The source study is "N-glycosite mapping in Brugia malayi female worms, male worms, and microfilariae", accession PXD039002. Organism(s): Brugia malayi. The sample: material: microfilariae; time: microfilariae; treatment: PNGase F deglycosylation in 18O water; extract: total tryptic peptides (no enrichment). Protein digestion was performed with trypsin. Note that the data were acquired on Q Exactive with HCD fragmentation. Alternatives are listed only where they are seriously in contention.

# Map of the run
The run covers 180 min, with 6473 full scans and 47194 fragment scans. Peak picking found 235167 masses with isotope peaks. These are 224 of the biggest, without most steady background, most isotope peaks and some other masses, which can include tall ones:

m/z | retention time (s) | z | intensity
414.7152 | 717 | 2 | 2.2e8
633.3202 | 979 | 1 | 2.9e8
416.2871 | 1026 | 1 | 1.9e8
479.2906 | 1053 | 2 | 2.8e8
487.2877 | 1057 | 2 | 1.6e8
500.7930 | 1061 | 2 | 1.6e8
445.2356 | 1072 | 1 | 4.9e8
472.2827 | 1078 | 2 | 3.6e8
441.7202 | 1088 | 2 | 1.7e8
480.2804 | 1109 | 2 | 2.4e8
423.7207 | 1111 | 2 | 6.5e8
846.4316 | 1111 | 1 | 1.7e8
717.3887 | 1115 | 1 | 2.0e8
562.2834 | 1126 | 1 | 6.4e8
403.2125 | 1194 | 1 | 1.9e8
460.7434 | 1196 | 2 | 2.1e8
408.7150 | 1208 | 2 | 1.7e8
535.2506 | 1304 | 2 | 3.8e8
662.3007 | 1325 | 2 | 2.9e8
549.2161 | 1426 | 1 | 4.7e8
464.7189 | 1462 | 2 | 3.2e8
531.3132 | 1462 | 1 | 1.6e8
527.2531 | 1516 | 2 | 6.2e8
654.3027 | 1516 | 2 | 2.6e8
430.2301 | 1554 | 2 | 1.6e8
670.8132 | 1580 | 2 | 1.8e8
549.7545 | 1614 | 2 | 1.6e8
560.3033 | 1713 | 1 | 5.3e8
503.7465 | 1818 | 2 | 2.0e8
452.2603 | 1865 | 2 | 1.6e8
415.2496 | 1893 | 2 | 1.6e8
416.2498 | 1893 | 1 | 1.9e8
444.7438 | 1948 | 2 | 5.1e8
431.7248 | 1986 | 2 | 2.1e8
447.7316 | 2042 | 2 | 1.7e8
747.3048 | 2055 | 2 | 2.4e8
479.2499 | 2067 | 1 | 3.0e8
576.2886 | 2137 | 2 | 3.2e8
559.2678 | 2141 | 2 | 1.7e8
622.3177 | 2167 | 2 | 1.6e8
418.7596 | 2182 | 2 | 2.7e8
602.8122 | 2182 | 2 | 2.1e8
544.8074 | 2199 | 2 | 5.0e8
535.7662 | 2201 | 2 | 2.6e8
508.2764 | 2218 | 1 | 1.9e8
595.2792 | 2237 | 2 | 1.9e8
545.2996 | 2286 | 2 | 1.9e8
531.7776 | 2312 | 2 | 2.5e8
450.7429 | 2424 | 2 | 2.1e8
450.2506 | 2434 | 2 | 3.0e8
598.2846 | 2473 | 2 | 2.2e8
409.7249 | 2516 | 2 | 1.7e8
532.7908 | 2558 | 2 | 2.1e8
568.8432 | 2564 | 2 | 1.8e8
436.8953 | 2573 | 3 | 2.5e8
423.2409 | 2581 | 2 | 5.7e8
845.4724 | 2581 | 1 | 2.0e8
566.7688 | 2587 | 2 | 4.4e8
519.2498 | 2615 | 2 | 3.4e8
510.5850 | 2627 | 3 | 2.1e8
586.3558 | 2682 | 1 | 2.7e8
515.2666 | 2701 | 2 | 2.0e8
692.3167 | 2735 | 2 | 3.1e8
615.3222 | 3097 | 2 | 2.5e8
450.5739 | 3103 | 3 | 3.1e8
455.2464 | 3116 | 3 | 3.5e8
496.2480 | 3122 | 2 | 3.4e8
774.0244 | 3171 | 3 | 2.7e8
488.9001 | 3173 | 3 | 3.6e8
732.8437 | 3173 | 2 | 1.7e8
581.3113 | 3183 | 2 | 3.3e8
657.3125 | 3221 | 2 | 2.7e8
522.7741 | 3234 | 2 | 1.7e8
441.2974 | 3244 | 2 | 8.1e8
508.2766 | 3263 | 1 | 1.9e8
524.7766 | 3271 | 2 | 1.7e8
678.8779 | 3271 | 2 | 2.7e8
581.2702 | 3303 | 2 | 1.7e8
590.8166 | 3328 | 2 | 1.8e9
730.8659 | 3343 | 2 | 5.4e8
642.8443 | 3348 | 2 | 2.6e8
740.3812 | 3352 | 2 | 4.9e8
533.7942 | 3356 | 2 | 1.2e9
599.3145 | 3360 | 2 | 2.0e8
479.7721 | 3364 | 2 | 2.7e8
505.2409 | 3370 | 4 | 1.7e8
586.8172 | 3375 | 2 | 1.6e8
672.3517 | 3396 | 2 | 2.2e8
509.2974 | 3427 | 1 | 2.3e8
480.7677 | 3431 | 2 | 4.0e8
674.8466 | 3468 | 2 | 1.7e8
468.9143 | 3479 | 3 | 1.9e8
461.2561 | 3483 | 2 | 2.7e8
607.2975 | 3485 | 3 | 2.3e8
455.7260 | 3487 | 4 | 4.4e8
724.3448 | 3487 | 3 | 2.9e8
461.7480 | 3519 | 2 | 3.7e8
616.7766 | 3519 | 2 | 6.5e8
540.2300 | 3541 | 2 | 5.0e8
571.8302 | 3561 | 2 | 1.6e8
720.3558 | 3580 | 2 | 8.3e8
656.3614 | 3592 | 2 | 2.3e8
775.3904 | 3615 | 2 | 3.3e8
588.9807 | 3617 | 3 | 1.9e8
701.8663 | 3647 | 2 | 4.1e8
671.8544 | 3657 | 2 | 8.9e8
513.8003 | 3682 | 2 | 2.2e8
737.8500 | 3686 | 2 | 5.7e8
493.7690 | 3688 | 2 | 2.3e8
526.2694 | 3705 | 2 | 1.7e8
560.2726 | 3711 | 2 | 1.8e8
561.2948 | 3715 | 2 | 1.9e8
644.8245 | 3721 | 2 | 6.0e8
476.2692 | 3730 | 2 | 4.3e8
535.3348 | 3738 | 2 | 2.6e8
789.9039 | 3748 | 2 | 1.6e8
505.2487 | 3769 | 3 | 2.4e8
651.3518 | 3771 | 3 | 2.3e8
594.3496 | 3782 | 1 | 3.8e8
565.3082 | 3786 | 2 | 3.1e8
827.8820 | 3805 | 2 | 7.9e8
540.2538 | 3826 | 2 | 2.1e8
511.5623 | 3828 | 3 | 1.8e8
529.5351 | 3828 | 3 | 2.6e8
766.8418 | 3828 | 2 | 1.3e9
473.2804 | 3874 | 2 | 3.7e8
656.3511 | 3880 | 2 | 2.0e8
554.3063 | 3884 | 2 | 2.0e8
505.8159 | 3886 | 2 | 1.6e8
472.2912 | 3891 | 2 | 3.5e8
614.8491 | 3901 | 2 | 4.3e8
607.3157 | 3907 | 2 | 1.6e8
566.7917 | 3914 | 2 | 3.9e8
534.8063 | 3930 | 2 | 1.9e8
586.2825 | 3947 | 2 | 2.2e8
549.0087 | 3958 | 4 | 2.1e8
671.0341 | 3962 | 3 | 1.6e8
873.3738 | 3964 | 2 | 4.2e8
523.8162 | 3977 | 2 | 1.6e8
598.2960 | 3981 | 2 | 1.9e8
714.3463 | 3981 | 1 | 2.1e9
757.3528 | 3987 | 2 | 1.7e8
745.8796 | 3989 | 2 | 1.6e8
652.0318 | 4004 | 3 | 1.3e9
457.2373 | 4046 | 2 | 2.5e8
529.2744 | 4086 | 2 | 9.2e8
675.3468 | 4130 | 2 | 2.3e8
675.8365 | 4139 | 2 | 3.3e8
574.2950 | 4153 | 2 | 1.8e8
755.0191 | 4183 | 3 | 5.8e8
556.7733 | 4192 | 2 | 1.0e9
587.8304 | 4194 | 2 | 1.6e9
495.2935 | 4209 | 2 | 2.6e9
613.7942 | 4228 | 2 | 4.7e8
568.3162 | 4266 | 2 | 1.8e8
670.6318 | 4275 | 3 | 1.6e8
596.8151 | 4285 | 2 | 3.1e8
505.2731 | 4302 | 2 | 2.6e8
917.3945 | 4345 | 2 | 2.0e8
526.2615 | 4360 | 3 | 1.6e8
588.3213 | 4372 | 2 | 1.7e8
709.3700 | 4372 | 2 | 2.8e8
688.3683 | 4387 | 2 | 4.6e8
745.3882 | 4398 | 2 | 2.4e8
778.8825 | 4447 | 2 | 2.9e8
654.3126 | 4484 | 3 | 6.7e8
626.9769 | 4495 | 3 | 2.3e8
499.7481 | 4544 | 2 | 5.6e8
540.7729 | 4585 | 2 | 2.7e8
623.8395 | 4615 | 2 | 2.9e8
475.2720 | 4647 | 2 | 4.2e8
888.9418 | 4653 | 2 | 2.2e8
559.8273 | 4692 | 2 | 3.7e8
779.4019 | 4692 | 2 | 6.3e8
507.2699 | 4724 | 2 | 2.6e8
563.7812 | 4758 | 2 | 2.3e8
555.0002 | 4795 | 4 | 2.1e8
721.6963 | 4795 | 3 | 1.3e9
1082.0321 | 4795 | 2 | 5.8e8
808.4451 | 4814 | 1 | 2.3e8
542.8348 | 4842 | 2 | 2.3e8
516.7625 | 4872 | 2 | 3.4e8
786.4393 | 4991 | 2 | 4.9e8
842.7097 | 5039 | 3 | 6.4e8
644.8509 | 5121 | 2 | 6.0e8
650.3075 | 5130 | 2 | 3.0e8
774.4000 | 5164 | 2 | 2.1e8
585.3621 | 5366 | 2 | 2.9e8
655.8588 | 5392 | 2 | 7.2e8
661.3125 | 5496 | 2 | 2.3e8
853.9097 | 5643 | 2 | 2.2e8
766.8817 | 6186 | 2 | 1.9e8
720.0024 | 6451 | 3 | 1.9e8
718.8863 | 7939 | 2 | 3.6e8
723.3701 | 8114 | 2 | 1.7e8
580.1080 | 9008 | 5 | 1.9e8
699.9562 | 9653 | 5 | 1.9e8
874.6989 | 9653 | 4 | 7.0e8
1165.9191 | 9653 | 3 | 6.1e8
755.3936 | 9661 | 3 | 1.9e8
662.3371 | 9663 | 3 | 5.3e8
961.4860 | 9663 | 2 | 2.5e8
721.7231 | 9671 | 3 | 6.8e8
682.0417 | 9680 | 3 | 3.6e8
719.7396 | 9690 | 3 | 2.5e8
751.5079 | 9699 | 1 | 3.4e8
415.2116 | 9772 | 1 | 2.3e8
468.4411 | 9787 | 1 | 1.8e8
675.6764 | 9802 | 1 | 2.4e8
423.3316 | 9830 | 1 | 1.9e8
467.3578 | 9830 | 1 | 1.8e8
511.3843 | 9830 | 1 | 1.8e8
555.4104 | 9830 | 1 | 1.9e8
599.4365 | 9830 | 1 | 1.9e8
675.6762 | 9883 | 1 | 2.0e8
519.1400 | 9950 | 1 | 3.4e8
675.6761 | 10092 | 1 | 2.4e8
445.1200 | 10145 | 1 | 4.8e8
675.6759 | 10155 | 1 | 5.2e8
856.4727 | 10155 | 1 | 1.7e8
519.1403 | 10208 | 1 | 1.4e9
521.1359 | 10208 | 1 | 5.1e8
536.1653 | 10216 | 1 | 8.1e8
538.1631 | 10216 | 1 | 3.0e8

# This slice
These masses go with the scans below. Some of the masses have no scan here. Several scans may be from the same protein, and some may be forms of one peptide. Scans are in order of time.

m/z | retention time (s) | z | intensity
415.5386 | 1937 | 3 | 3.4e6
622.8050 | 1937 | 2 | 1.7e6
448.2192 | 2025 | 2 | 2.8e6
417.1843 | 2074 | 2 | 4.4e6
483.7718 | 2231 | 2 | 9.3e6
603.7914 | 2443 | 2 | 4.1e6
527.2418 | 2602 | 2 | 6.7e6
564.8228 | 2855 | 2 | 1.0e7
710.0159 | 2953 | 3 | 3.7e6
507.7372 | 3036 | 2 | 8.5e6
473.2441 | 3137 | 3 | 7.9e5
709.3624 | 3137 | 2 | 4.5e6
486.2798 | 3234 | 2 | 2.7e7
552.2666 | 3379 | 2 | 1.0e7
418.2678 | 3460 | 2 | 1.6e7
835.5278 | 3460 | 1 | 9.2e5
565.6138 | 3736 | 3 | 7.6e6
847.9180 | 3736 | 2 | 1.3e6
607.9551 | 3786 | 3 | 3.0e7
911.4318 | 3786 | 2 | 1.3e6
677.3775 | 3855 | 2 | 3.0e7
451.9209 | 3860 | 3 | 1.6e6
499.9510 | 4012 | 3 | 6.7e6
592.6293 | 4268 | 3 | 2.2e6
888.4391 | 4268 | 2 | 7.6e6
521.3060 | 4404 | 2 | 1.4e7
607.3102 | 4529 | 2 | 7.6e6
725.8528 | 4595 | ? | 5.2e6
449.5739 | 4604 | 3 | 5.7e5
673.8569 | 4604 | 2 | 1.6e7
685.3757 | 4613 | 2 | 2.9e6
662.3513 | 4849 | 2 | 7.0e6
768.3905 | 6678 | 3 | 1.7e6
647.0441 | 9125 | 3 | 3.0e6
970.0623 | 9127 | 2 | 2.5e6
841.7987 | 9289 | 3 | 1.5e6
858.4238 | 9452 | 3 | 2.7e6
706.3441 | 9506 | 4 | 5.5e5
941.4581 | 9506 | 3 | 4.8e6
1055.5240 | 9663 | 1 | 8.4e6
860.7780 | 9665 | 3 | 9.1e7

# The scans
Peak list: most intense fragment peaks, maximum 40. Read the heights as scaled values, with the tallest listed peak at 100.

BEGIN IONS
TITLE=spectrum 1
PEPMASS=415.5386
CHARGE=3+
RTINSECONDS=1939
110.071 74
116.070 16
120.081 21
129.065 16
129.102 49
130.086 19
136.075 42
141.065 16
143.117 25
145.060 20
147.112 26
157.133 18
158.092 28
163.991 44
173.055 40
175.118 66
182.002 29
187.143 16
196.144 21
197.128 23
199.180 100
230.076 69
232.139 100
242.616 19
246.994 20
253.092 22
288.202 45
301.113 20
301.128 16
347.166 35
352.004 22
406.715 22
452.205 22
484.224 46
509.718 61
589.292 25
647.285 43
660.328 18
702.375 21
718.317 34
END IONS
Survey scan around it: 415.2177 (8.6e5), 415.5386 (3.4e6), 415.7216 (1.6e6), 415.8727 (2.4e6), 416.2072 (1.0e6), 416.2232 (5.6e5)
Possible peptides:
1) IIDGGAAYHDGR (99%)
From: BMA-DLG-1 (Bma-dlg-1, A0A0I9N4K6)
Ions assigned: 110.071 [immonium H] | 129.065 [int GA] | 136.075 [immonium Y] | 145.060 [int DG-CO] | 158.092 [y1-NH3] | 173.055 [int DG] | 175.118 [y1] | 199.180 [a2] | 230.076 [int DGG] | 232.139 [y2] | 242.616 [y4^2] | 253.092 [int HD] | 301.113 [int DGGA] | 301.128 [int YH] | 347.166 [y3] | 452.205 [y9^2] | 484.224 [y4] | 509.718 [y10^2] | 647.285 [y5] | 718.317 [y6]

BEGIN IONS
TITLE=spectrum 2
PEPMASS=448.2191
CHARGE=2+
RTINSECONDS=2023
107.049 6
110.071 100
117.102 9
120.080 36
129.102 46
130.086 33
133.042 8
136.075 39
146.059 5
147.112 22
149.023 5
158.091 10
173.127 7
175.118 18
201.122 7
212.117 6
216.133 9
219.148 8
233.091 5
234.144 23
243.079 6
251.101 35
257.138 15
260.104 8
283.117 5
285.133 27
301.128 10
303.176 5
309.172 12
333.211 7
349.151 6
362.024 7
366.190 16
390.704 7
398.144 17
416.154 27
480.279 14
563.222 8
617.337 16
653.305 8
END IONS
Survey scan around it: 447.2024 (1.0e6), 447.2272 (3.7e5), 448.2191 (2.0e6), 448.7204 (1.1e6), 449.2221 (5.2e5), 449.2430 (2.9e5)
Possible peptides:
1) DYHFVSK (99%)
From: BMA-DLG-1 (Bma-dlg-1, A0A0I9N4K6)
Ions assigned: 110.071 [immonium H] | 120.080 [immonium F] | 129.102 [y1-H2O] | 130.086 [y1-NH3] | 136.075 [immonium Y] | 147.112 [y1] | 216.133 [y2-H2O] | 234.144 [y2] | 251.101 [a2] | 257.138 [int HF-CO] | 285.133 [int HF] | 301.128 [int YH] | 309.172 [y5^2] | 333.211 [y3] | 390.704 [y6^2] | 398.144 [b3-H2O] | 416.154 [b3] | 480.279 [y4] | 563.222 [b4] | 617.337 [y5]

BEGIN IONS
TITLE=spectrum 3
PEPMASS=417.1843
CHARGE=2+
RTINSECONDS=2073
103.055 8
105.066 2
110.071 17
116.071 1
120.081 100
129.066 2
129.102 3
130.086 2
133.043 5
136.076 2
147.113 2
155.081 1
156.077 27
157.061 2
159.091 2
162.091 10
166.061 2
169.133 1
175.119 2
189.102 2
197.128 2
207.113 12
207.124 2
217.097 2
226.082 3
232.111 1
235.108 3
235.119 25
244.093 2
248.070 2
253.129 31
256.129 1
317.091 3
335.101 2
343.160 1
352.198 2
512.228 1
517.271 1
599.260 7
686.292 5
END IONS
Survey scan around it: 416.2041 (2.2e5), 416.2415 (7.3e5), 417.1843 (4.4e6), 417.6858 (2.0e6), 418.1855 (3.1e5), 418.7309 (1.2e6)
Possible peptides:
1) FSSC[Carbamidomethyl]VPH (99%)
From: BMA-DLG-1 (Bma-dlg-1, A0A0I9N4K6)
Ions assigned: 110.071 [immonium H] | 120.081 [immonium F] | 133.043 [immonium C(cam)] | 156.077 [y1] | 169.133 [int VP-CO] | 197.128 [int VP] | 207.113 [a2] | 217.097 [b2-H2O] | 235.108 [b2] | 235.119 [y2-H2O] | 248.070 [int SC[Carbamidomethyl]] | 253.129 [y2] | 317.091 [int SSC[Carbamidomethyl]-H2O] | 335.101 [int SSC[Carbamidomethyl]] | 352.198 [y3] | 512.228 [y4] | 599.260 [y5] | 686.292 [y6]

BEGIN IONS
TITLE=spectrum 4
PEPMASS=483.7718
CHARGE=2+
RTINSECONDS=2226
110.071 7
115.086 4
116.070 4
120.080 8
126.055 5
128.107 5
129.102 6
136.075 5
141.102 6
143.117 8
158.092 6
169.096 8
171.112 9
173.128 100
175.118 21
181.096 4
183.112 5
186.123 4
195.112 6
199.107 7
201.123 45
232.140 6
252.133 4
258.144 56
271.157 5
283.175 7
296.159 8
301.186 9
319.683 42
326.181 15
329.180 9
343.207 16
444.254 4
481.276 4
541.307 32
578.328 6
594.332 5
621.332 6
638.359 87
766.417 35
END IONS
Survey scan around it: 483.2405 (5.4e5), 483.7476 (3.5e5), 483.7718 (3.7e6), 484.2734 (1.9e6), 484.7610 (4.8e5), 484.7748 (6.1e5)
Possible peptides:
1) SLGAPPTPAR (99%)
From: BMA-DLG-1 (Bma-dlg-1, A0A0I9N4K6)
Ions assigned: 141.102 [int AP-CO] | 143.117 [int LG-CO] | 158.092 [y1-NH3] | 169.096 [int AP] | 171.112 [int LG] | 173.128 [a2] | 175.118 [y1] | 181.096 [int PT-H2O] | 183.112 [b2-H2O] | 195.112 [int PP] | 199.107 [int PT] | 201.123 [b2] | 258.144 [b3] | 271.157 [y5^2] | 296.159 [int PPT] | 301.186 [a4] | 319.683 [y6^2] | 326.181 [y3-NH3] | 329.180 [b4] | 343.207 [y3] | 444.254 [y4] | 541.307 [y5] | 621.332 [y6-NH3] | 638.359 [y6] | 766.417 [y8]

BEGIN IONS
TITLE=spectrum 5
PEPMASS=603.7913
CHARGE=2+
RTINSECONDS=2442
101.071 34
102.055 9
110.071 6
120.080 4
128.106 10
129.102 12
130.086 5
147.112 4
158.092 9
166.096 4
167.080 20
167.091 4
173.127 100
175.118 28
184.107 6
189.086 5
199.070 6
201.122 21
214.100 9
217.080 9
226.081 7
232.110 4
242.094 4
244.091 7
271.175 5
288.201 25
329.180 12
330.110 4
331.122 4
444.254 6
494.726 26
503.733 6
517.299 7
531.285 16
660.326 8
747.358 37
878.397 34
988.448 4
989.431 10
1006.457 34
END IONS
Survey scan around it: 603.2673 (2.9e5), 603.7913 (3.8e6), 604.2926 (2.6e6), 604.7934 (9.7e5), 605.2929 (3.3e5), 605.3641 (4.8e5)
Possible peptides:
1) TVQMSENEIR (99%)
From: Serine/threonine-protein phosphatase (bma-gsp-1, A0A0J9XZA1)
Ions assigned: 101.071 [immonium Q] | 102.055 [immonium E] | 158.092 [y1-NH3] | 173.127 [a2] | 175.118 [y1] | 189.086 [int SE-CO] | 199.070 [int SE-H2O] | 201.122 [b2] | 217.080 [int SE] | 226.081 [int EN-H2O] | 244.091 [int EN] | 271.175 [y2-NH3] | 288.201 [y2] | 329.180 [b3] | 331.122 [int SEN] | 494.726 [y8-H2O^2] | 503.733 [y8^2] | 531.285 [y4] | 660.326 [y5] | 747.358 [y6] | 878.397 [y7] | 988.448 [y8-H2O] | 989.431 [y8-NH3] | 1006.457 [y8]

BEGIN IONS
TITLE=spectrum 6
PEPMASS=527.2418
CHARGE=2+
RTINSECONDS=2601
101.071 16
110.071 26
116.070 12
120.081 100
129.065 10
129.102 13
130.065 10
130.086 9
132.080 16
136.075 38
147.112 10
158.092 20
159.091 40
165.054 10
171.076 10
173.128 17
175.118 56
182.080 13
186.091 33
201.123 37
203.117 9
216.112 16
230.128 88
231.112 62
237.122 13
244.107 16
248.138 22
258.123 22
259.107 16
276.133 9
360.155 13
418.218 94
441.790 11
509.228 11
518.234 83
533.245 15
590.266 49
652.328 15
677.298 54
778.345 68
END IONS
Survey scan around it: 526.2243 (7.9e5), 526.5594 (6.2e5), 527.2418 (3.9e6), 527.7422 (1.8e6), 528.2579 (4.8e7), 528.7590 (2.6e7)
Possible peptides:
1) QFTSGDGWR (99%)
From: BMA-DLG-1 (Bma-dlg-1, A0A0I9N4K6)
Ions assigned: 101.071 [a1] | 120.081 [immonium F] | 158.092 [y1-NH3] | 159.091 [immonium W] | 175.118 [y1] | 216.112 [int GW-CO] | 244.107 [int GW] | 248.138 [a2] | 258.123 [b2-H2O] | 259.107 [b2-NH3] | 276.133 [b2] | 360.155 [b3-NH3] | 418.218 [y3] | 518.234 [precursor-H2O^2] | 533.245 [y4] | 590.266 [y5] | 677.298 [y6] | 778.345 [y7]

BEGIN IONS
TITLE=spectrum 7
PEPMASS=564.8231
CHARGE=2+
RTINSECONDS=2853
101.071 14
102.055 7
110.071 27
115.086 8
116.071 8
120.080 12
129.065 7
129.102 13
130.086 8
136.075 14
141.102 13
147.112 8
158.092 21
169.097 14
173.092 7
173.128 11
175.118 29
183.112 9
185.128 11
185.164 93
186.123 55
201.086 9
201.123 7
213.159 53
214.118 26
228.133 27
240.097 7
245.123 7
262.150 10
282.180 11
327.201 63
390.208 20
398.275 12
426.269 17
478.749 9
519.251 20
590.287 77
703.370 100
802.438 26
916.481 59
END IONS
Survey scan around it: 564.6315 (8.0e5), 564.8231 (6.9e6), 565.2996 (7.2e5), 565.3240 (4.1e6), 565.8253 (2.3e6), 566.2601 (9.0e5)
Possible peptides:
1) VLNVIAEQSR (99%)
From: BMA-DLG-1 (Bma-dlg-1, A0A0I9N4K6)
Ions assigned: 101.071 [immonium Q] | 102.055 [immonium E] | 158.092 [y1-NH3] | 173.092 [int AE-CO] | 175.118 [y1] | 185.128 [int IA] | 185.164 [a2] | 186.123 [int NV-CO] | 201.086 [int AE] | 213.159 [b2] | 214.118 [int NV] | 228.133 [int LN] | 245.123 [y2-NH3] | 262.150 [y2] | 327.201 [b3] | 390.208 [y3] | 398.275 [a4] | 426.269 [b4] | 519.251 [y4] | 590.287 [y5] | 703.370 [y6] | 802.438 [y7] | 916.481 [y8]

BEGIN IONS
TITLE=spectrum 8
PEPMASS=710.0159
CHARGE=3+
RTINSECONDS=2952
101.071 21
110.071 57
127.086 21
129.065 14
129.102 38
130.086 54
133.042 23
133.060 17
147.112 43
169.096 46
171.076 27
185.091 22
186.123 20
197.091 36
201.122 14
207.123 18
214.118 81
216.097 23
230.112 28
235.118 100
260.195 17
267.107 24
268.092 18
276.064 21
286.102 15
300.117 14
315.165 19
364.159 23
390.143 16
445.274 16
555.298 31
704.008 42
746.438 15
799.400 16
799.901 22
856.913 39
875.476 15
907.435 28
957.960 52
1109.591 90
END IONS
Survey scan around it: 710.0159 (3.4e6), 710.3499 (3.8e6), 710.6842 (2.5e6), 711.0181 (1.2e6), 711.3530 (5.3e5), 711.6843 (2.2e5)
Possible peptides:
1) VNTTDC[Carbamidomethyl]TQVPHETTVNALK (99%)
From: BMA-DLG-1 (Bma-dlg-1, A0A0I9N4K6)
Ions assigned: 101.071 [immonium Q] | 110.071 [immonium H] | 129.102 [y1-H2O] | 130.086 [y1-NH3] | 133.042 [immonium C(cam)] | 147.112 [y1] | 186.123 [a2] | 197.091 [b2-NH3] | 201.122 [int TV] | 207.123 [int PH-CO] | 214.118 [b2] | 216.097 [int NT] | 230.112 [int TQ] | 235.118 [int PH] | 260.195 [y2] | 267.107 [int HE] | 276.064 [int DC[Carbamidomethyl]] | 315.165 [b3] | 364.159 [int PHE] | 390.143 [int C[Carbamidomethyl]TQ] | 445.274 [y4] | 555.298 [y10^2] | 704.008 [precursor-H2O^3] | 746.438 [y7] | 799.400 [y14^2] | 799.901 [y14^2+i] | 856.913 [y15^2] | 875.476 [y8] | 907.435 [y16^2] | 957.960 [y17^2] | 1109.591 [y10]

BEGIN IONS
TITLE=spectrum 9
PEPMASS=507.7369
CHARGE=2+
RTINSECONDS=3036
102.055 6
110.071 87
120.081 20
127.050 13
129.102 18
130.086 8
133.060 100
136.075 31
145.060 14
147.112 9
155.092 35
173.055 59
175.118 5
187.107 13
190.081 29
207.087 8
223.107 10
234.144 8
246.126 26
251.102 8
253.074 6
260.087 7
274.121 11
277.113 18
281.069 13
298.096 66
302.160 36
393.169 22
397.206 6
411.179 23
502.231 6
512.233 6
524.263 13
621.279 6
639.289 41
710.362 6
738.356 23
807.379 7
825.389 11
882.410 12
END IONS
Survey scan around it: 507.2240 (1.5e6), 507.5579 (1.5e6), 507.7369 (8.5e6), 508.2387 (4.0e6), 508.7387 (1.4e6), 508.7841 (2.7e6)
Possible peptides:
1) HC[Carbamidomethyl]ILDVSGN (99%)
From: BMA-DLG-1 (Bma-dlg-1, A0A0I9N4K6)
Ions assigned: 110.071 [immonium H] | 127.050 [int SG-H2O] | 133.060 [y1] | 145.060 [int SG] | 173.055 [y2-NH3] | 187.107 [int VS] | 190.081 [y2] | 246.126 [int C[Carbamidomethyl]I-CO] | 260.087 [y3-NH3] | 274.121 [int C[Carbamidomethyl]I] | 277.113 [y3] | 298.096 [b2] | 393.169 [b3-H2O] | 411.179 [b3] | 502.231 [int C[Carbamidomethyl]ILD] | 524.263 [b4] | 621.279 [b5-H2O] | 639.289 [b5] | 710.362 [a6] | 738.356 [b6] | 807.379 [b7-H2O] | 825.389 [b7] | 882.410 [b8]

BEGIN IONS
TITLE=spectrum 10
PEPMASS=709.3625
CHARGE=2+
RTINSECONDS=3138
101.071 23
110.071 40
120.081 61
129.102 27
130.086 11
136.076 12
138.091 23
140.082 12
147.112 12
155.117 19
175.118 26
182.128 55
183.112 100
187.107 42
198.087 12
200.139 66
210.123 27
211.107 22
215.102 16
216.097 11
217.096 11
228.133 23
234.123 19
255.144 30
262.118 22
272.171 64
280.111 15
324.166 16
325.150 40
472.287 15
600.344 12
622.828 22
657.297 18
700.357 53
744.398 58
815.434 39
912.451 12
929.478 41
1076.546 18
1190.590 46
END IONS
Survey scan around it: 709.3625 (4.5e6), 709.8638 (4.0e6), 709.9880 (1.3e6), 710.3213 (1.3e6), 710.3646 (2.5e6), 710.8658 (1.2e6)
Possible peptides:
1) QVNFNAGSQSLPR (99%)
From: BMA-DLG-1 (Bma-dlg-1, A0A0I9N4K6)
Ions assigned: 101.071 [a1] | 120.081 [immonium F] | 175.118 [y1] | 198.087 [int SQ-H2O] | 200.139 [a2] | 210.123 [b2-H2O] | 211.107 [b2-NH3] | 216.097 [int SQ] | 228.133 [b2] | 234.123 [int NF-CO] | 255.144 [y2-NH3] | 262.118 [int NF] | 272.171 [y2] | 324.166 [b3-H2O] | 325.150 [b3-NH3] | 472.287 [y4] | 600.344 [y5] | 657.297 [b6-NH3] | 700.357 [precursor-H2O^2] | 744.398 [y7] | 815.434 [y8] | 912.451 [y9-NH3] | 929.478 [y9] | 1076.546 [y10] | 1190.590 [y11]

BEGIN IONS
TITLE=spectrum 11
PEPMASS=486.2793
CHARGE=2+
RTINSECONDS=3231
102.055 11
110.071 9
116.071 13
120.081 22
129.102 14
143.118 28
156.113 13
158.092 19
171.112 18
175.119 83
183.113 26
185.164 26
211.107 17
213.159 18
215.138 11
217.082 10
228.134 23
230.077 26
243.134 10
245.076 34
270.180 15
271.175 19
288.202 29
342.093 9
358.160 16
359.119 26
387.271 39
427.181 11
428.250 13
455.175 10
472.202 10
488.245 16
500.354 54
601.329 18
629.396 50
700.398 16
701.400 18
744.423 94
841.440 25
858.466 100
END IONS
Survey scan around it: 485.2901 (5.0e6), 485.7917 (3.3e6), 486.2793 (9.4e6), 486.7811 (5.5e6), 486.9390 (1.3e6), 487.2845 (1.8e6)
Possible peptides:
1) INDELVLR (99%)
From: BMA-DLG-1 (Bma-dlg-1, A0A0I9N4K6)
Ions assigned: 102.055 [immonium E] | 158.092 [y1-NH3] | 175.119 [y1] | 185.164 [int LV-CO] | 211.107 [b2-NH3] | 213.159 [int LV] | 215.138 [int EL-CO] | 217.082 [int DE-CO] | 228.134 [b2] | 230.077 [int ND] | 243.134 [int EL] | 245.076 [int DE] | 271.175 [y2-NH3] | 288.202 [y2] | 358.160 [int DEL] | 359.119 [int NDE] | 387.271 [y3] | 455.175 [b4-NH3] | 472.202 [b4] | 500.354 [y4] | 629.396 [y5] | 744.423 [y6] | 841.440 [y7-NH3] | 858.466 [y7]

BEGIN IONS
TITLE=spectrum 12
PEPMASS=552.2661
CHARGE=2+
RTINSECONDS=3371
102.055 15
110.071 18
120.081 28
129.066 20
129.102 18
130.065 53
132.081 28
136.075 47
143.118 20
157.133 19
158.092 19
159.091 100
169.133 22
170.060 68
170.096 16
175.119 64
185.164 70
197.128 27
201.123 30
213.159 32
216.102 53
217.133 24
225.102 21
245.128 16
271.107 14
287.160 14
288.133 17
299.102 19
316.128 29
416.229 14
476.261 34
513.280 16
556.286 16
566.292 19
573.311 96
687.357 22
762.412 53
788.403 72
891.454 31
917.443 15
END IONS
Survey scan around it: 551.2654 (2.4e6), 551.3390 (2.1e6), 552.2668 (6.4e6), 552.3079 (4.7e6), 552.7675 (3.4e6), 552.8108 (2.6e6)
Possible peptides:
1) WETNPPFGR (99%)
From: BMA-DLG-1 (Bma-dlg-1, A0A0I9N4K6)
Ions assigned: 102.055 [immonium E] | 120.081 [immonium F] | 158.092 [y1-NH3] | 159.091 [immonium W] | 175.119 [y1] | 217.133 [int PF-CO] | 245.128 [int PF] | 287.160 [y5^2] | 288.133 [a2] | 316.128 [b2] | 476.261 [y4] | 556.286 [y5-NH3] | 573.311 [y5] | 687.357 [y6] | 788.403 [y7] | 917.443 [y8]

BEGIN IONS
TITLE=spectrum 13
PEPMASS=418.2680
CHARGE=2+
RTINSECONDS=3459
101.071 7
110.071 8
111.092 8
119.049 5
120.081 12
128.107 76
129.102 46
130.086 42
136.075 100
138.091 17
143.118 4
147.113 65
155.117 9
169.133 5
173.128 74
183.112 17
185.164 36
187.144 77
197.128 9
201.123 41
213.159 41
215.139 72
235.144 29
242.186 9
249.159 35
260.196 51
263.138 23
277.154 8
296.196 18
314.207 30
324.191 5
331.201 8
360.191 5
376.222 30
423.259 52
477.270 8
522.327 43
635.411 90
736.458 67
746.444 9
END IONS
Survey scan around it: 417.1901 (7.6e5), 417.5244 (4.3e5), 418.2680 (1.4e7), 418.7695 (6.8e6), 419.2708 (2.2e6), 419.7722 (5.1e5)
Possible peptides:
1) VTLVYLK (99%)
From: BMA-DLG-1 (Bma-dlg-1, A0A0I9N4K6)
Ions assigned: 129.102 [y1-H2O] | 130.086 [y1-NH3] | 136.075 [immonium Y] | 147.113 [y1] | 173.128 [a2] | 183.112 [b2-H2O] | 185.164 [int LV-CO] | 187.144 [int TL-CO] | 197.128 [int TL-H2O] | 201.123 [b2] | 213.159 [int LV] | 215.139 [int TL] | 235.144 [int VY-CO] | 242.186 [y2-H2O] | 249.159 [int YL-CO] | 260.196 [y2] | 263.138 [int VY] | 277.154 [int YL] | 296.196 [b3-H2O] | 314.207 [b3] | 376.222 [int LVY] | 423.259 [y3] | 477.270 [int TLVY] | 522.327 [y4] | 635.411 [y5] | 736.458 [y6]

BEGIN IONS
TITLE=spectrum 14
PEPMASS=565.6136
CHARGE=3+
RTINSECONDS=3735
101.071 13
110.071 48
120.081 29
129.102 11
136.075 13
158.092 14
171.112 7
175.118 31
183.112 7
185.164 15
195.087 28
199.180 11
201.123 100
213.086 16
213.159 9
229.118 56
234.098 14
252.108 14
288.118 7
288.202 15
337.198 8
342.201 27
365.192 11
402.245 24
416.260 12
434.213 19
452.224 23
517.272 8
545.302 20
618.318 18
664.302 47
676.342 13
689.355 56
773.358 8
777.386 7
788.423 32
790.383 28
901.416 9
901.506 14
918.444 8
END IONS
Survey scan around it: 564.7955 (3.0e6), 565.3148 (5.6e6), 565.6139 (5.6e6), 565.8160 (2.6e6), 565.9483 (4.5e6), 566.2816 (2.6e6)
Possible peptides:
1) HGGLSPDLQNMEQIR (99%)
From: Serine/threonine-protein phosphatase (bma-gsp-1, A0A0J9XZA1)
Ions assigned: 101.071 [immonium Q] | 110.071 [immonium H] | 158.092 [y1-NH3] | 171.112 [int GL] | 175.118 [y1] | 183.112 [int LS-H2O] | 195.087 [b2] | 201.123 [int LS] | 213.086 [int PD] | 229.118 [int DL] | 234.098 [b3-H2O] | 252.108 [b3] | 288.202 [y2] | 337.198 [a4] | 365.192 [b4] | 416.260 [y3] | 434.213 [b5-H2O] | 452.224 [b5] | 545.302 [y4] | 664.302 [b7] | 676.342 [y5] | 773.358 [y6-NH3] | 777.386 [b8] | 790.383 [y6] | 901.416 [y7-NH3] | 918.444 [y7]

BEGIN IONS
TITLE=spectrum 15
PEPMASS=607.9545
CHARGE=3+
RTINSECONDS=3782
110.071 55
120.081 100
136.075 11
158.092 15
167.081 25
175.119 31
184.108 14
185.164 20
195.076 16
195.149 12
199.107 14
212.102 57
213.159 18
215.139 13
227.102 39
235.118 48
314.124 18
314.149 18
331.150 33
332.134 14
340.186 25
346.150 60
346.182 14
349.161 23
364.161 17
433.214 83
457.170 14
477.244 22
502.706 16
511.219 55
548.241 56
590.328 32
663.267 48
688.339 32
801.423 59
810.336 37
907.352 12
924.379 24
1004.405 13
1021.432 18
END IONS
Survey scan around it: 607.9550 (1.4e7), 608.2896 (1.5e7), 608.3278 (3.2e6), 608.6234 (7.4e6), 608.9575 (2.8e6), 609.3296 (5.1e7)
Possible peptides:
1) NPHPELLPNFDDSGNR (99%)
From: BMA-DLG-1 (Bma-dlg-1, A0A0I9N4K6)
Ions assigned: 110.071 [immonium H] | 120.081 [immonium F] | 158.092 [y1-NH3] | 175.119 [y1] | 184.108 [a2] | 195.076 [b2-NH3] | 199.107 [int PE-CO] | 212.102 [b2] | 227.102 [int PE] | 235.118 [int PH] | 331.150 [b3-H2O] | 332.134 [y6^2] | 340.186 [int PEL] | 346.150 [int HPE-H2O] | 346.182 [y3] | 349.161 [b3] | 364.161 [int HPE] | 433.214 [y4] | 477.244 [int HPEL] | 502.706 [y9-NH3^2] | 511.219 [y9^2] | 548.241 [y5] | 663.267 [y6] | 688.339 [b6] | 801.423 [b7] | 810.336 [y7] | 907.352 [y8-NH3] | 924.379 [y8] | 1004.405 [y9-NH3] | 1021.432 [y9]

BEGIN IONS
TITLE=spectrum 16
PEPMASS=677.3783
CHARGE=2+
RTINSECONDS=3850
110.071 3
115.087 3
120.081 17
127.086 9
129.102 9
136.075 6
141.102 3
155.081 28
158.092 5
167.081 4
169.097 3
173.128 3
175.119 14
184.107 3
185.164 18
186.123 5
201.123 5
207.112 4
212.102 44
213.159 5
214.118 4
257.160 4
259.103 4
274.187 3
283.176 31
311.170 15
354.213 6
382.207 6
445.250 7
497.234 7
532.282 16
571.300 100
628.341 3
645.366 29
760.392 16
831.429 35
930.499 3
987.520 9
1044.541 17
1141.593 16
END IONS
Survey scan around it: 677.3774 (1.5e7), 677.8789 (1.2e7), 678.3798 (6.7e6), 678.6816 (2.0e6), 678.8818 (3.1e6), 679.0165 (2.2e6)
Possible peptides:
1) VLPGGVADLSGNVR (99%)
From: BMA-DLG-1 (Bma-dlg-1, A0A0I9N4K6)
Ions assigned: 127.086 [int PG-CO] | 155.081 [int PG] | 158.092 [y1-NH3] | 173.128 [int LS-CO] | 175.119 [y1] | 185.164 [a2] | 186.123 [int NV-CO] | 201.123 [int LS] | 212.102 [int PGG] | 213.159 [b2] | 214.118 [int NV] | 257.160 [y2-NH3] | 259.103 [int SGN] | 274.187 [y2] | 311.170 [int PGGV] | 382.207 [int PGGVA] | 445.250 [y4] | 497.234 [int PGGVAD] | 532.282 [y5] | 571.300 [y12^2] | 628.341 [y6-NH3] | 645.366 [y6] | 760.392 [y7] | 831.429 [y8] | 930.499 [y9] | 987.520 [y10] | 1044.541 [y11] | 1141.593 [y12]

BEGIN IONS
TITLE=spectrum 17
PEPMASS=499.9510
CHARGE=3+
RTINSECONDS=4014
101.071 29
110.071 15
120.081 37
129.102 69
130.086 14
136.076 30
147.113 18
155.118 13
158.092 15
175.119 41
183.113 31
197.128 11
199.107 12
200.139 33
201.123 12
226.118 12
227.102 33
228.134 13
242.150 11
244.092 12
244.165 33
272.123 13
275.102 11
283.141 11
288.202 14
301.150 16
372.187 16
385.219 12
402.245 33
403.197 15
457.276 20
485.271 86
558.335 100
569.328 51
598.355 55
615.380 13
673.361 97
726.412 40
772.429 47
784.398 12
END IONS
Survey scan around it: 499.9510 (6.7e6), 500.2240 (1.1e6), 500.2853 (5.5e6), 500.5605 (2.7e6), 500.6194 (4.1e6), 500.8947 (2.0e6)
Possible peptides:
1) KGDALLQVN[Deamidated]GVNLR (99%)
From: BMA-DLG-1 (Bma-dlg-1, A0A0I9N4K6)
Ions assigned: 101.071 [immonium Q] | 158.092 [y1-NH3] | 175.119 [y1] | 200.139 [int QV-CO] | 228.134 [int QV] | 242.150 [int LQ] | 244.092 [int GDA] | 272.123 [int VN[Deamidated]G] | 283.141 [b3-H2O] | 288.202 [y2] | 301.150 [b3] | 372.187 [b4] | 385.219 [y3-NH3] | 402.245 [y3] | 457.276 [a5] | 485.271 [b5] | 558.335 [y5] | 598.355 [b6] | 673.361 [y6] | 726.412 [b7] | 772.429 [y7]

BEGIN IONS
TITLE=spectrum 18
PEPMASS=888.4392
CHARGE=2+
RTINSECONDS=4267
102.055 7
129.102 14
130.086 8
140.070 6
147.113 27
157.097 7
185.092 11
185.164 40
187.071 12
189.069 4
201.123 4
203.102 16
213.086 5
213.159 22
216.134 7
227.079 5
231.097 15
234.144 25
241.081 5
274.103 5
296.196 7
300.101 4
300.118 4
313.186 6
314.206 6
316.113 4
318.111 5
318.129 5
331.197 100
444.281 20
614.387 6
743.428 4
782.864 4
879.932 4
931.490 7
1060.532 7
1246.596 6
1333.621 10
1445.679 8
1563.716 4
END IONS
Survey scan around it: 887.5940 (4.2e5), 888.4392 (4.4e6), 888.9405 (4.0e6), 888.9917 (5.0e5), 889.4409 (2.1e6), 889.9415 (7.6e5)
Possible peptides:
1) LVTESGEEGMEGIIPSK (99%)
From: BMA-DLG-1 (Bma-dlg-1, A0A0I9N4K6)
Ions assigned: 102.055 [immonium E] | 129.102 [y1-H2O] | 130.086 [y1-NH3] | 147.113 [y1] | 157.097 [int PS-CO] | 185.092 [int PS] | 185.164 [a2] | 187.071 [int GE] | 189.069 [int GM] | 201.123 [int VT] | 203.102 [int TE-CO] | 213.086 [int TE-H2O] | 213.159 [b2] | 216.134 [y2-H2O] | 231.097 [int TE] | 234.144 [y2] | 274.103 [int ESG] | 296.196 [b3-H2O] | 300.101 [int EGM-H2O] | 300.118 [int TES-H2O] | 313.186 [y3-H2O] | 314.206 [b3] | 316.113 [int GEE] | 318.111 [int EGM] | 318.129 [int TES] | 331.197 [y3] | 444.281 [y4] | 614.387 [y6] | 743.428 [y7] | 879.932 [precursor-NH3^2] | 931.490 [y9] | 1060.532 [y10] | 1246.596 [y12] | 1333.621 [y13] | 1445.679 [b14] | 1563.716 [y15]

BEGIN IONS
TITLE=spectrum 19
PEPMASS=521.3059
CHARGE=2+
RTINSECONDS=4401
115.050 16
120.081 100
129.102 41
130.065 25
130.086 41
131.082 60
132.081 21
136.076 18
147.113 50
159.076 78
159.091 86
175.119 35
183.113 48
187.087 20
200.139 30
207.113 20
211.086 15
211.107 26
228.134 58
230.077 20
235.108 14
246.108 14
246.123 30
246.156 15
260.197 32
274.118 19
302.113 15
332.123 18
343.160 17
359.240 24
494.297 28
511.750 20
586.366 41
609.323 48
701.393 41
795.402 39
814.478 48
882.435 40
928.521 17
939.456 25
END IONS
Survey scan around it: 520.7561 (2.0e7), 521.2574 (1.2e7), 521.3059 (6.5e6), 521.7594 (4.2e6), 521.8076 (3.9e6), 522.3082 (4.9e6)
Possible peptides:
1) LNLDNIIAR (99%)
From: a variant or close relative of Serine/threonine-protein phosphatase (bma-gsp-1, A0A0J9XZA1)
Ions assigned: 175.119 [y1] | 200.139 [a2] | 211.107 [b2-NH3] | 228.134 [b2] | 246.156 [y2] | 343.160 [int NLD] | 359.240 [y3] | 586.366 [y5] | 701.393 [y6] | 814.478 [y7] | 928.521 [y8]

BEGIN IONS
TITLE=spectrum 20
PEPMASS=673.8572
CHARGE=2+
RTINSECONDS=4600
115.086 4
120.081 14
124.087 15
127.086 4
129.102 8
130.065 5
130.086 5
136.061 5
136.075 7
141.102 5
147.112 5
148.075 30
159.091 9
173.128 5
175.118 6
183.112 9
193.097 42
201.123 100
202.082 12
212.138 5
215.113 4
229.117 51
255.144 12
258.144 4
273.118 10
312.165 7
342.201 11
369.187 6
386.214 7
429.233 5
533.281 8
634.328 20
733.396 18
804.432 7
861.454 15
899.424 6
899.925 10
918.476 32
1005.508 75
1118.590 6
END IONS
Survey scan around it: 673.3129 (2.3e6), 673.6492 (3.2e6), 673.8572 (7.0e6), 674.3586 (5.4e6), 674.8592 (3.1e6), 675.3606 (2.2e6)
Possible peptides:
1) DLISGGAVTFGGPR (99%)
From: BMA-DLG-1 (Bma-dlg-1, A0A0I9N4K6)
Ions assigned: 120.081 [immonium F] | 175.118 [y1] | 201.123 [a2] | 202.082 [int SGG] | 229.117 [b2] | 255.144 [y2-NH3] | 258.144 [int ISG] | 273.118 [int SGGA] | 312.165 [y3-NH3] | 342.201 [b3] | 369.187 [y4-NH3] | 386.214 [y4] | 429.233 [b4] | 533.281 [y5] | 634.328 [y6] | 733.396 [y7] | 804.432 [y8] | 861.454 [y9] | 918.476 [y10] | 1005.508 [y11] | 1118.590 [y12]

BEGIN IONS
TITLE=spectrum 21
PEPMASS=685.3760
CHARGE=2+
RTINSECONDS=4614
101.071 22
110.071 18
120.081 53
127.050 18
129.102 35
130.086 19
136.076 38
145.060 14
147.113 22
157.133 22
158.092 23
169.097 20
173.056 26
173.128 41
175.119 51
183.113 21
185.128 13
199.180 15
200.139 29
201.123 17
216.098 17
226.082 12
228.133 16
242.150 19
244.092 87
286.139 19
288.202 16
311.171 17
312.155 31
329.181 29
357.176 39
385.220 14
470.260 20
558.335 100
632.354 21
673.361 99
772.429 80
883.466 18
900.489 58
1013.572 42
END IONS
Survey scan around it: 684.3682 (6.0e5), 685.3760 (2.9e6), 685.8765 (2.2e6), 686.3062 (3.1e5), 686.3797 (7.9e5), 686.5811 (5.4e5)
Relative to scan 17, this peptide measures about 128.09 Da lighter. Shared peaks include that scan's y1, y2, y5, y6 and y7. Moved by the same mass: that scan's b3 to 173.056 (b2 here), b4 to 244.092 (b3 here), b5 to 357.176 (b4 here), b6 to 470.260 (b5 here).
Possible peptides:
1) GDALLQVN[Deamidated]GVNLR (99%)
From: BMA-DLG-1 (Bma-dlg-1, A0A0I9N4K6)
Ions assigned: 101.071 [immonium Q] | 145.060 [a2] | 157.133 [int AL-CO] | 158.092 [y1-NH3] | 173.056 [b2] | 175.119 [y1] | 185.128 [int AL] | 200.139 [int QV-CO] | 216.098 [a3] | 226.082 [b3-H2O] | 228.133 [int QV] | 242.150 [int LQ] | 244.092 [b3] | 288.202 [y2] | 329.181 [a4] | 357.176 [b4] | 385.220 [y3-NH3] | 470.260 [b5] | 558.335 [y5] | 673.361 [y6] | 772.429 [y7] | 883.466 [y8-NH3] | 900.489 [y8] | 1013.572 [y9]

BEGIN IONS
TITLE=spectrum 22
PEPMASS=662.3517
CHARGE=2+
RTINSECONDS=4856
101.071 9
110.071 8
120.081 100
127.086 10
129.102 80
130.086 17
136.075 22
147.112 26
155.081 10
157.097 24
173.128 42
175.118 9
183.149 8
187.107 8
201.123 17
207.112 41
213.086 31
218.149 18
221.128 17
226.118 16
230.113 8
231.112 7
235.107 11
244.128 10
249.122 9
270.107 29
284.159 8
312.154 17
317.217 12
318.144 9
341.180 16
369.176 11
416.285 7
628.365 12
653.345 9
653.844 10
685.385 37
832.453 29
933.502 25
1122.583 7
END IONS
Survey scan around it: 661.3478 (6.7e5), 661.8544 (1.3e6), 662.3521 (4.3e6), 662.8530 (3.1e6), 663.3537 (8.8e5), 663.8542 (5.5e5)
Possible peptides:
1) GVSFTFGPDVVAK (99%)
From: Serine/threonine-protein phosphatase (bma-gsp-1, A0A0J9XZA1)
Ions assigned: 120.081 [immonium F] | 127.086 [int GP-CO] | 129.102 [a2] | 130.086 [y1-NH3] | 147.112 [y1] | 155.081 [int GP] | 157.097 [b2] | 187.107 [int VS] | 201.123 [y2-NH3] | 207.112 [int SF-CO] | 213.086 [int PD] | 218.149 [y2] | 221.128 [int FT-CO] | 226.118 [b3-H2O] | 231.112 [int FT-H2O] | 235.107 [int SF] | 244.128 [b3] | 249.122 [int FT] | 270.107 [int GPD] | 312.154 [int PDV] | 317.217 [y3] | 369.176 [int GPDV] | 416.285 [y4] | 628.365 [y6] | 653.345 [precursor-H2O^2] | 653.844 [precursor-H2O^2+i] | 685.385 [y7] | 832.453 [y8] | 933.502 [y9]

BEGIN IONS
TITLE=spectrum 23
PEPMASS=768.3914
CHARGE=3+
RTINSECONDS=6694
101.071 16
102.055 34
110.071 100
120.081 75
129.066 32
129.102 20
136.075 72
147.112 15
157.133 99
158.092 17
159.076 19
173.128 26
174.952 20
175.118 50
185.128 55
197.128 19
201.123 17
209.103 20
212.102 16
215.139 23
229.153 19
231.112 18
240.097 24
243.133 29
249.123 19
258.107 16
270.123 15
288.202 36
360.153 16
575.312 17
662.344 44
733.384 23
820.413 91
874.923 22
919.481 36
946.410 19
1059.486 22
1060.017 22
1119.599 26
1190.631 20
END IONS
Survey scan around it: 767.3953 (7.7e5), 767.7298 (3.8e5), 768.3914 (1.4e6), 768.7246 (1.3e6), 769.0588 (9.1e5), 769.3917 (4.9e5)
Possible peptides:
1) ALEQLEEYHASLVSASSAELR (99%)
From: BMA-DLG-1 (Bma-dlg-1, A0A0I9N4K6)
Ions assigned: 101.071 [immonium Q] | 102.055 [immonium E] | 110.071 [immonium H] | 136.075 [immonium Y] | 157.133 [a2] | 158.092 [y1-NH3] | 159.076 [int AS] | 173.128 [int SL-CO] | 175.118 [y1] | 185.128 [b2] | 201.123 [int SL] | 209.103 [int HA] | 215.139 [int LE-CO] | 240.097 [int EQ-H2O] | 243.133 [int LE] | 258.107 [int EQ] | 288.202 [y2] | 575.312 [y5] | 662.344 [y6] | 733.384 [y7] | 820.413 [y8] | 874.923 [y16^2] | 919.481 [y9] | 1060.017 [y19^2] | 1119.599 [y11] | 1190.631 [y12]

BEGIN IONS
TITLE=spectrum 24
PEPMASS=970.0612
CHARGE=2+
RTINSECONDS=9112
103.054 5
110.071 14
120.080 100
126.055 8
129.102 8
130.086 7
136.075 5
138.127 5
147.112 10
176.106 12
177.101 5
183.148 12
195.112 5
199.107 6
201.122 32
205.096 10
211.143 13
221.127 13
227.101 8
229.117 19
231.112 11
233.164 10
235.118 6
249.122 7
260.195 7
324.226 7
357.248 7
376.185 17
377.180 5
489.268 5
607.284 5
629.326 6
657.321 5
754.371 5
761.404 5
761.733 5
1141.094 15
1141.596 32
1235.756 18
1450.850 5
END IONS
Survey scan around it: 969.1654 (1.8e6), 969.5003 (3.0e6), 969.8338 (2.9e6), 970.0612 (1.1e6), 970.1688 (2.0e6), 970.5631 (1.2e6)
Possible peptides:
1) DIFLSQPILLELEAPLK (90%)
From: Serine/threonine-protein phosphatase (bma-gsp-1, A0A0J9XZA1)
Ions assigned: 120.080 [immonium F] | 129.102 [y1-H2O] | 130.086 [y1-NH3] | 147.112 [y1] | 183.148 [int PI-CO] | 201.122 [a2] | 211.143 [int PI] | 229.117 [b2] | 260.195 [y2] | 324.226 [int PIL] | 357.248 [y3] | 376.185 [b3] | 489.268 [b4] | 1235.756 [y11] | 1450.850 [y13]

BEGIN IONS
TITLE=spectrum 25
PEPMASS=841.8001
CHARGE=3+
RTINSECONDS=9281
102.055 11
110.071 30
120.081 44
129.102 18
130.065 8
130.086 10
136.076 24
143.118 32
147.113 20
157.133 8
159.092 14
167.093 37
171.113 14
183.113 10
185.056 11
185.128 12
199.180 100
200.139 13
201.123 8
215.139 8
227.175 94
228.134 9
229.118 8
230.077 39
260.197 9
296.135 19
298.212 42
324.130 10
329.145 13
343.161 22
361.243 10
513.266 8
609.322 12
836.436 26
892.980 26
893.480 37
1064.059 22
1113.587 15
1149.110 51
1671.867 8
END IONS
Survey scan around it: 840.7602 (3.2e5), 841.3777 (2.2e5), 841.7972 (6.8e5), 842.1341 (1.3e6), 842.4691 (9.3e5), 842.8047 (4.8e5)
Possible peptides:
1) ILAVDNIILENVTH[Carbamidomethyl]EFAVNTLK (30%)
2) other (70%)
From: BMA-DLG-1 (Bma-dlg-1, A0A0I9N4K6), if the peptide is right
Ions assigned: 102.055 [immonium E] | 110.071 [immonium H] | 120.081 [immonium F] | 129.102 [y1-H2O] | 130.086 [y1-NH3] | 143.118 [int AV-CO] | 147.113 [y1] | 157.133 [int LA-CO] | 171.113 [int AV] | 183.113 [int VT-H2O] | 185.128 [int LA] | 199.180 [a2] | 200.139 [int NI-CO] | 201.123 [int VT] | 215.139 [int TL] | 227.175 [b2] | 228.134 [int NI] | 230.077 [int DN] | 260.197 [y2] | 296.135 [int TH[Carbamidomethyl]] | 298.212 [b3] | 324.130 [int H[Carbamidomethyl]E] | 329.145 [int VDN] | 343.161 [int DNI] | 361.243 [y3] | 609.322 [b6-NH3] | 836.436 [y14^2] | 892.980 [y15^2] | 893.480 [y15^2+i] | 1064.059 [y18^2] | 1113.587 [y19^2] | 1149.110 [y20^2] | 1671.867 [y14]

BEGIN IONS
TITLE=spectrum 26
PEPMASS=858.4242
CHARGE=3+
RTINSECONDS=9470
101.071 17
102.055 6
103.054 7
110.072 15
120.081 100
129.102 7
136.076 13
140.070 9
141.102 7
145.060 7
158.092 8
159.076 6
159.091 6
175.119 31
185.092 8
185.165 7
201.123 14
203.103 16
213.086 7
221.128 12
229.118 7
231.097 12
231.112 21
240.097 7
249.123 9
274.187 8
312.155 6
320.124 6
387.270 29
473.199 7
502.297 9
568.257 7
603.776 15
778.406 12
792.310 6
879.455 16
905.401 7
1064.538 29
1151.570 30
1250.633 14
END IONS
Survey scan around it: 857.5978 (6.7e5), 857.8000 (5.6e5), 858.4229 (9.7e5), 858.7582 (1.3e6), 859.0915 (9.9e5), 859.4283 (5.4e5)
Possible peptides:
1) TEQNFGDLFTAVVSGQTFEDLVR (99%)
From: BMA-DLG-1 (Bma-dlg-1, A0A0I9N4K6)
Ions assigned: 101.071 [immonium Q] | 102.055 [immonium E] | 120.081 [immonium F] | 145.060 [int SG] | 158.092 [y1-NH3] | 175.119 [y1] | 201.123 [int DL-CO] | 203.103 [a2] | 213.086 [b2-H2O] | 221.128 [int FT-CO] | 229.118 [int DL] | 231.097 [b2] | 231.112 [int FT-H2O] | 249.123 [int FT] | 274.187 [y2] | 320.124 [int FGD] | 387.270 [y3] | 473.199 [b4] | 502.297 [y4] | 778.406 [y6] | 792.310 [b7] | 879.455 [y7] | 905.401 [b8] | 1064.538 [y9] | 1151.570 [y10] | 1250.633 [y11]

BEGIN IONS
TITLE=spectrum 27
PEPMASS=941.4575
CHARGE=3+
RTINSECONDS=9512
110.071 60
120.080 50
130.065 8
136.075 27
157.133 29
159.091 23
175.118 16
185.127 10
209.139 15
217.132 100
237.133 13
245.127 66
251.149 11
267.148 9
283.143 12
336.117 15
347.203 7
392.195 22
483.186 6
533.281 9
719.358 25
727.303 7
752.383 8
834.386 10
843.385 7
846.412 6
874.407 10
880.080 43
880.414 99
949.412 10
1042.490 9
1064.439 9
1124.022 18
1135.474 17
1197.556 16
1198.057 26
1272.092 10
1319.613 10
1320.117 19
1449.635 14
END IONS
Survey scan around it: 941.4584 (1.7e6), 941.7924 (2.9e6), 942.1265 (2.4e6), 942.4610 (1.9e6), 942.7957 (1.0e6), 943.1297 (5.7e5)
Possible peptides:
1) ALPFFYGDILHVTNVADDDWWTAR (99%)
From: BMA-DLG-1 (Bma-dlg-1, A0A0I9N4K6)
Ions assigned: 110.071 [immonium H] | 120.080 [immonium F] | 136.075 [immonium Y] | 157.133 [a2] | 159.091 [immonium W] | 175.118 [y1] | 185.127 [b2] | 209.139 [int HV-CO] | 217.132 [int PF-CO] | 237.133 [int HV] | 245.127 [int PF] | 251.149 [int LH] | 267.148 [y4^2] | 336.117 [int YGD] | 347.203 [y3] | 392.195 [int PFF] | 483.186 [int FYGD] | 533.281 [y4] | 719.358 [y5] | 727.303 [int PFFYGD] | 834.386 [y6] | 843.385 [y14^2] | 880.080 [y22^3] | 880.414 [y22^3+i] | 949.412 [y7] | 1042.490 [y18^2] | 1064.439 [y8] | 1124.022 [y19^2] | 1135.474 [y9] | 1197.556 [y20^2] | 1198.057 [y20^2+i] | 1319.613 [y22^2] | 1320.117 [y22^2+i] | 1449.635 [y12]

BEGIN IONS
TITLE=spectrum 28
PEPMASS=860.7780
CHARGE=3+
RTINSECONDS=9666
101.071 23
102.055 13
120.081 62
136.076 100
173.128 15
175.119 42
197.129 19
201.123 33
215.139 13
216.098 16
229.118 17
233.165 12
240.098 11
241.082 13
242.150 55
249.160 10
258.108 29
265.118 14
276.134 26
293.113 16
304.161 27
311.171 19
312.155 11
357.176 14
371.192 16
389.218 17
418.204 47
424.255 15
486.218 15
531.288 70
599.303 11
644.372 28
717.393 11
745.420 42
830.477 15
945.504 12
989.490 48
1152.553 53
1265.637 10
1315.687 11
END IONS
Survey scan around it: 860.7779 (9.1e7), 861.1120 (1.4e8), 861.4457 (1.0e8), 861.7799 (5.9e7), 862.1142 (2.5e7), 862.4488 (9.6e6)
Possible peptides:
1) GALFQSLIDIQELYEDTLLNER (99%)
From: BMA-DLG-1 (Bma-dlg-1, A0A0I9N4K6)
Ions assigned: 101.071 [a2] | 102.055 [immonium E] | 120.081 [immonium F] | 136.076 [immonium Y] | 173.128 [int SL-CO] | 175.119 [y1] | 197.129 [int TL-H2O] | 201.123 [int SL] | 215.139 [int TL] | 216.098 [int QS] | 229.118 [int ID] | 240.098 [int QE-H2O] | 242.150 [b3] | 258.108 [int QE] | 265.118 [int YE-CO] | 276.134 [int FQ] | 293.113 [int YE] | 304.161 [y2] | 357.176 [int DIQ] | 371.192 [int IQE] | 389.218 [b4] | 418.204 [y3] | 486.218 [int DIQE] | 531.288 [y4] | 644.372 [y5] | 717.393 [b7] | 745.420 [y6] | 830.477 [b8] | 945.504 [b9] | 989.490 [y8] | 1152.553 [y9] | 1265.637 [y10] | 1315.687 [b12]

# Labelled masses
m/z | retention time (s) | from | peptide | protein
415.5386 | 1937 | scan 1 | IIDGGAAYHDGR | Bma-dlg-1
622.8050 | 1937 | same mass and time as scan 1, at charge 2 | IIDGGAAYHDGR | Bma-dlg-1
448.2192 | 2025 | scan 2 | DYHFVSK | Bma-dlg-1
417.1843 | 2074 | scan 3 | FSSC[Carbamidomethyl]VPH | Bma-dlg-1
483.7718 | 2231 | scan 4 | SLGAPPTPAR | Bma-dlg-1
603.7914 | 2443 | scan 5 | TVQMSENEIR | bma-gsp-1
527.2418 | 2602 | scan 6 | QFTSGDGWR | Bma-dlg-1
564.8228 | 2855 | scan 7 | VLNVIAEQSR | Bma-dlg-1
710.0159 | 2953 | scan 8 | VNTTDC[Carbamidomethyl]TQVPHETTVNALK | Bma-dlg-1
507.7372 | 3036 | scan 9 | HC[Carbamidomethyl]ILDVSGN | Bma-dlg-1
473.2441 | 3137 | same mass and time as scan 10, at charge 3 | QVNFNAGSQSLPR | Bma-dlg-1
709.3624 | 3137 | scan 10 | QVNFNAGSQSLPR | Bma-dlg-1
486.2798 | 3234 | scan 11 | INDELVLR | Bma-dlg-1
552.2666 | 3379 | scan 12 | WETNPPFGR | Bma-dlg-1
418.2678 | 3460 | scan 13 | VTLVYLK | Bma-dlg-1
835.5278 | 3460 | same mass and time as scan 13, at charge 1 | VTLVYLK | Bma-dlg-1
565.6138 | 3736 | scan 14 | HGGLSPDLQNMEQIR | bma-gsp-1
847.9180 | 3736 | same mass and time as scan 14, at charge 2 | HGGLSPDLQNMEQIR | bma-gsp-1
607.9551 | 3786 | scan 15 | NPHPELLPNFDDSGNR | Bma-dlg-1
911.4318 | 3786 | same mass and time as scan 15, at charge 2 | NPHPELLPNFDDSGNR | Bma-dlg-1
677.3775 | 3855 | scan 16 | VLPGGVADLSGNVR | Bma-dlg-1
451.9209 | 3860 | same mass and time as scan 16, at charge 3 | VLPGGVADLSGNVR | Bma-dlg-1
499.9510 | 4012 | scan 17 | KGDALLQVN[Deamidated]GVNLR | Bma-dlg-1
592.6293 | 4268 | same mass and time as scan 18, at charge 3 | LVTESGEEGMEGIIPSK | Bma-dlg-1
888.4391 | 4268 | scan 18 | LVTESGEEGMEGIIPSK | Bma-dlg-1
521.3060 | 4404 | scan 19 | LNLDNIIAR | a variant or close relative of bma-gsp-1
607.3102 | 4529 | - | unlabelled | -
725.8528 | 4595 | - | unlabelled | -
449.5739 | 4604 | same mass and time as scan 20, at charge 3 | DLISGGAVTFGGPR | Bma-dlg-1
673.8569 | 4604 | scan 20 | DLISGGAVTFGGPR | Bma-dlg-1
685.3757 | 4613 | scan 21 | GDALLQVN[Deamidated]GVNLR | Bma-dlg-1
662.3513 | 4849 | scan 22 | GVSFTFGPDVVAK | bma-gsp-1
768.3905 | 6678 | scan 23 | ALEQLEEYHASLVSASSAELR | Bma-dlg-1
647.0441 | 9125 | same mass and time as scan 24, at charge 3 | DIFLSQPILLELEAPLK | bma-gsp-1
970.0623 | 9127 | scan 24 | DIFLSQPILLELEAPLK | bma-gsp-1
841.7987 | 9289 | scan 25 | ILAVDNIILENVTH[Carbamidomethyl]EFAVNTLK (only a guess) | Bma-dlg-1, if the peptide is right
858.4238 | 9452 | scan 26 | TEQNFGDLFTAVVSGQTFEDLVR | Bma-dlg-1
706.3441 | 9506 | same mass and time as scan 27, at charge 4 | ALPFFYGDILHVTNVADDDWWTAR | Bma-dlg-1
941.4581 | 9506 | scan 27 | ALPFFYGDILHVTNVADDDWWTAR | Bma-dlg-1
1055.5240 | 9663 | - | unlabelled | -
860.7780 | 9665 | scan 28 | GALFQSLIDIQELYEDTLLNER | Bma-dlg-1

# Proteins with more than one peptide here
- Scans 1, 2, 3, 4, 6, 7, 8, 9, 10, 11, 12, 13, 15, 16, 17, 18, 20, 21, 23, 26, 27 and 28: 22 peptides of BMA-DLG-1 (Bma-dlg-1, A0A0I9N4K6). These scans cover residues 12-32, 44-65, 82-90, 132-140, 229-247, 358-369, 403-435, 493-520, 562-575, 598-638, 651-663, 732-739, 744-750, 764-770, 809-817, 865-887 and 889-898 of its 910 residues. Scan 25 may belong here too.
- Scans 5, 14, 19, 22 and 24: 5 peptides of Serine/threonine-protein phosphatase (bma-gsp-1, A0A0J9XZA1) or of its close relatives.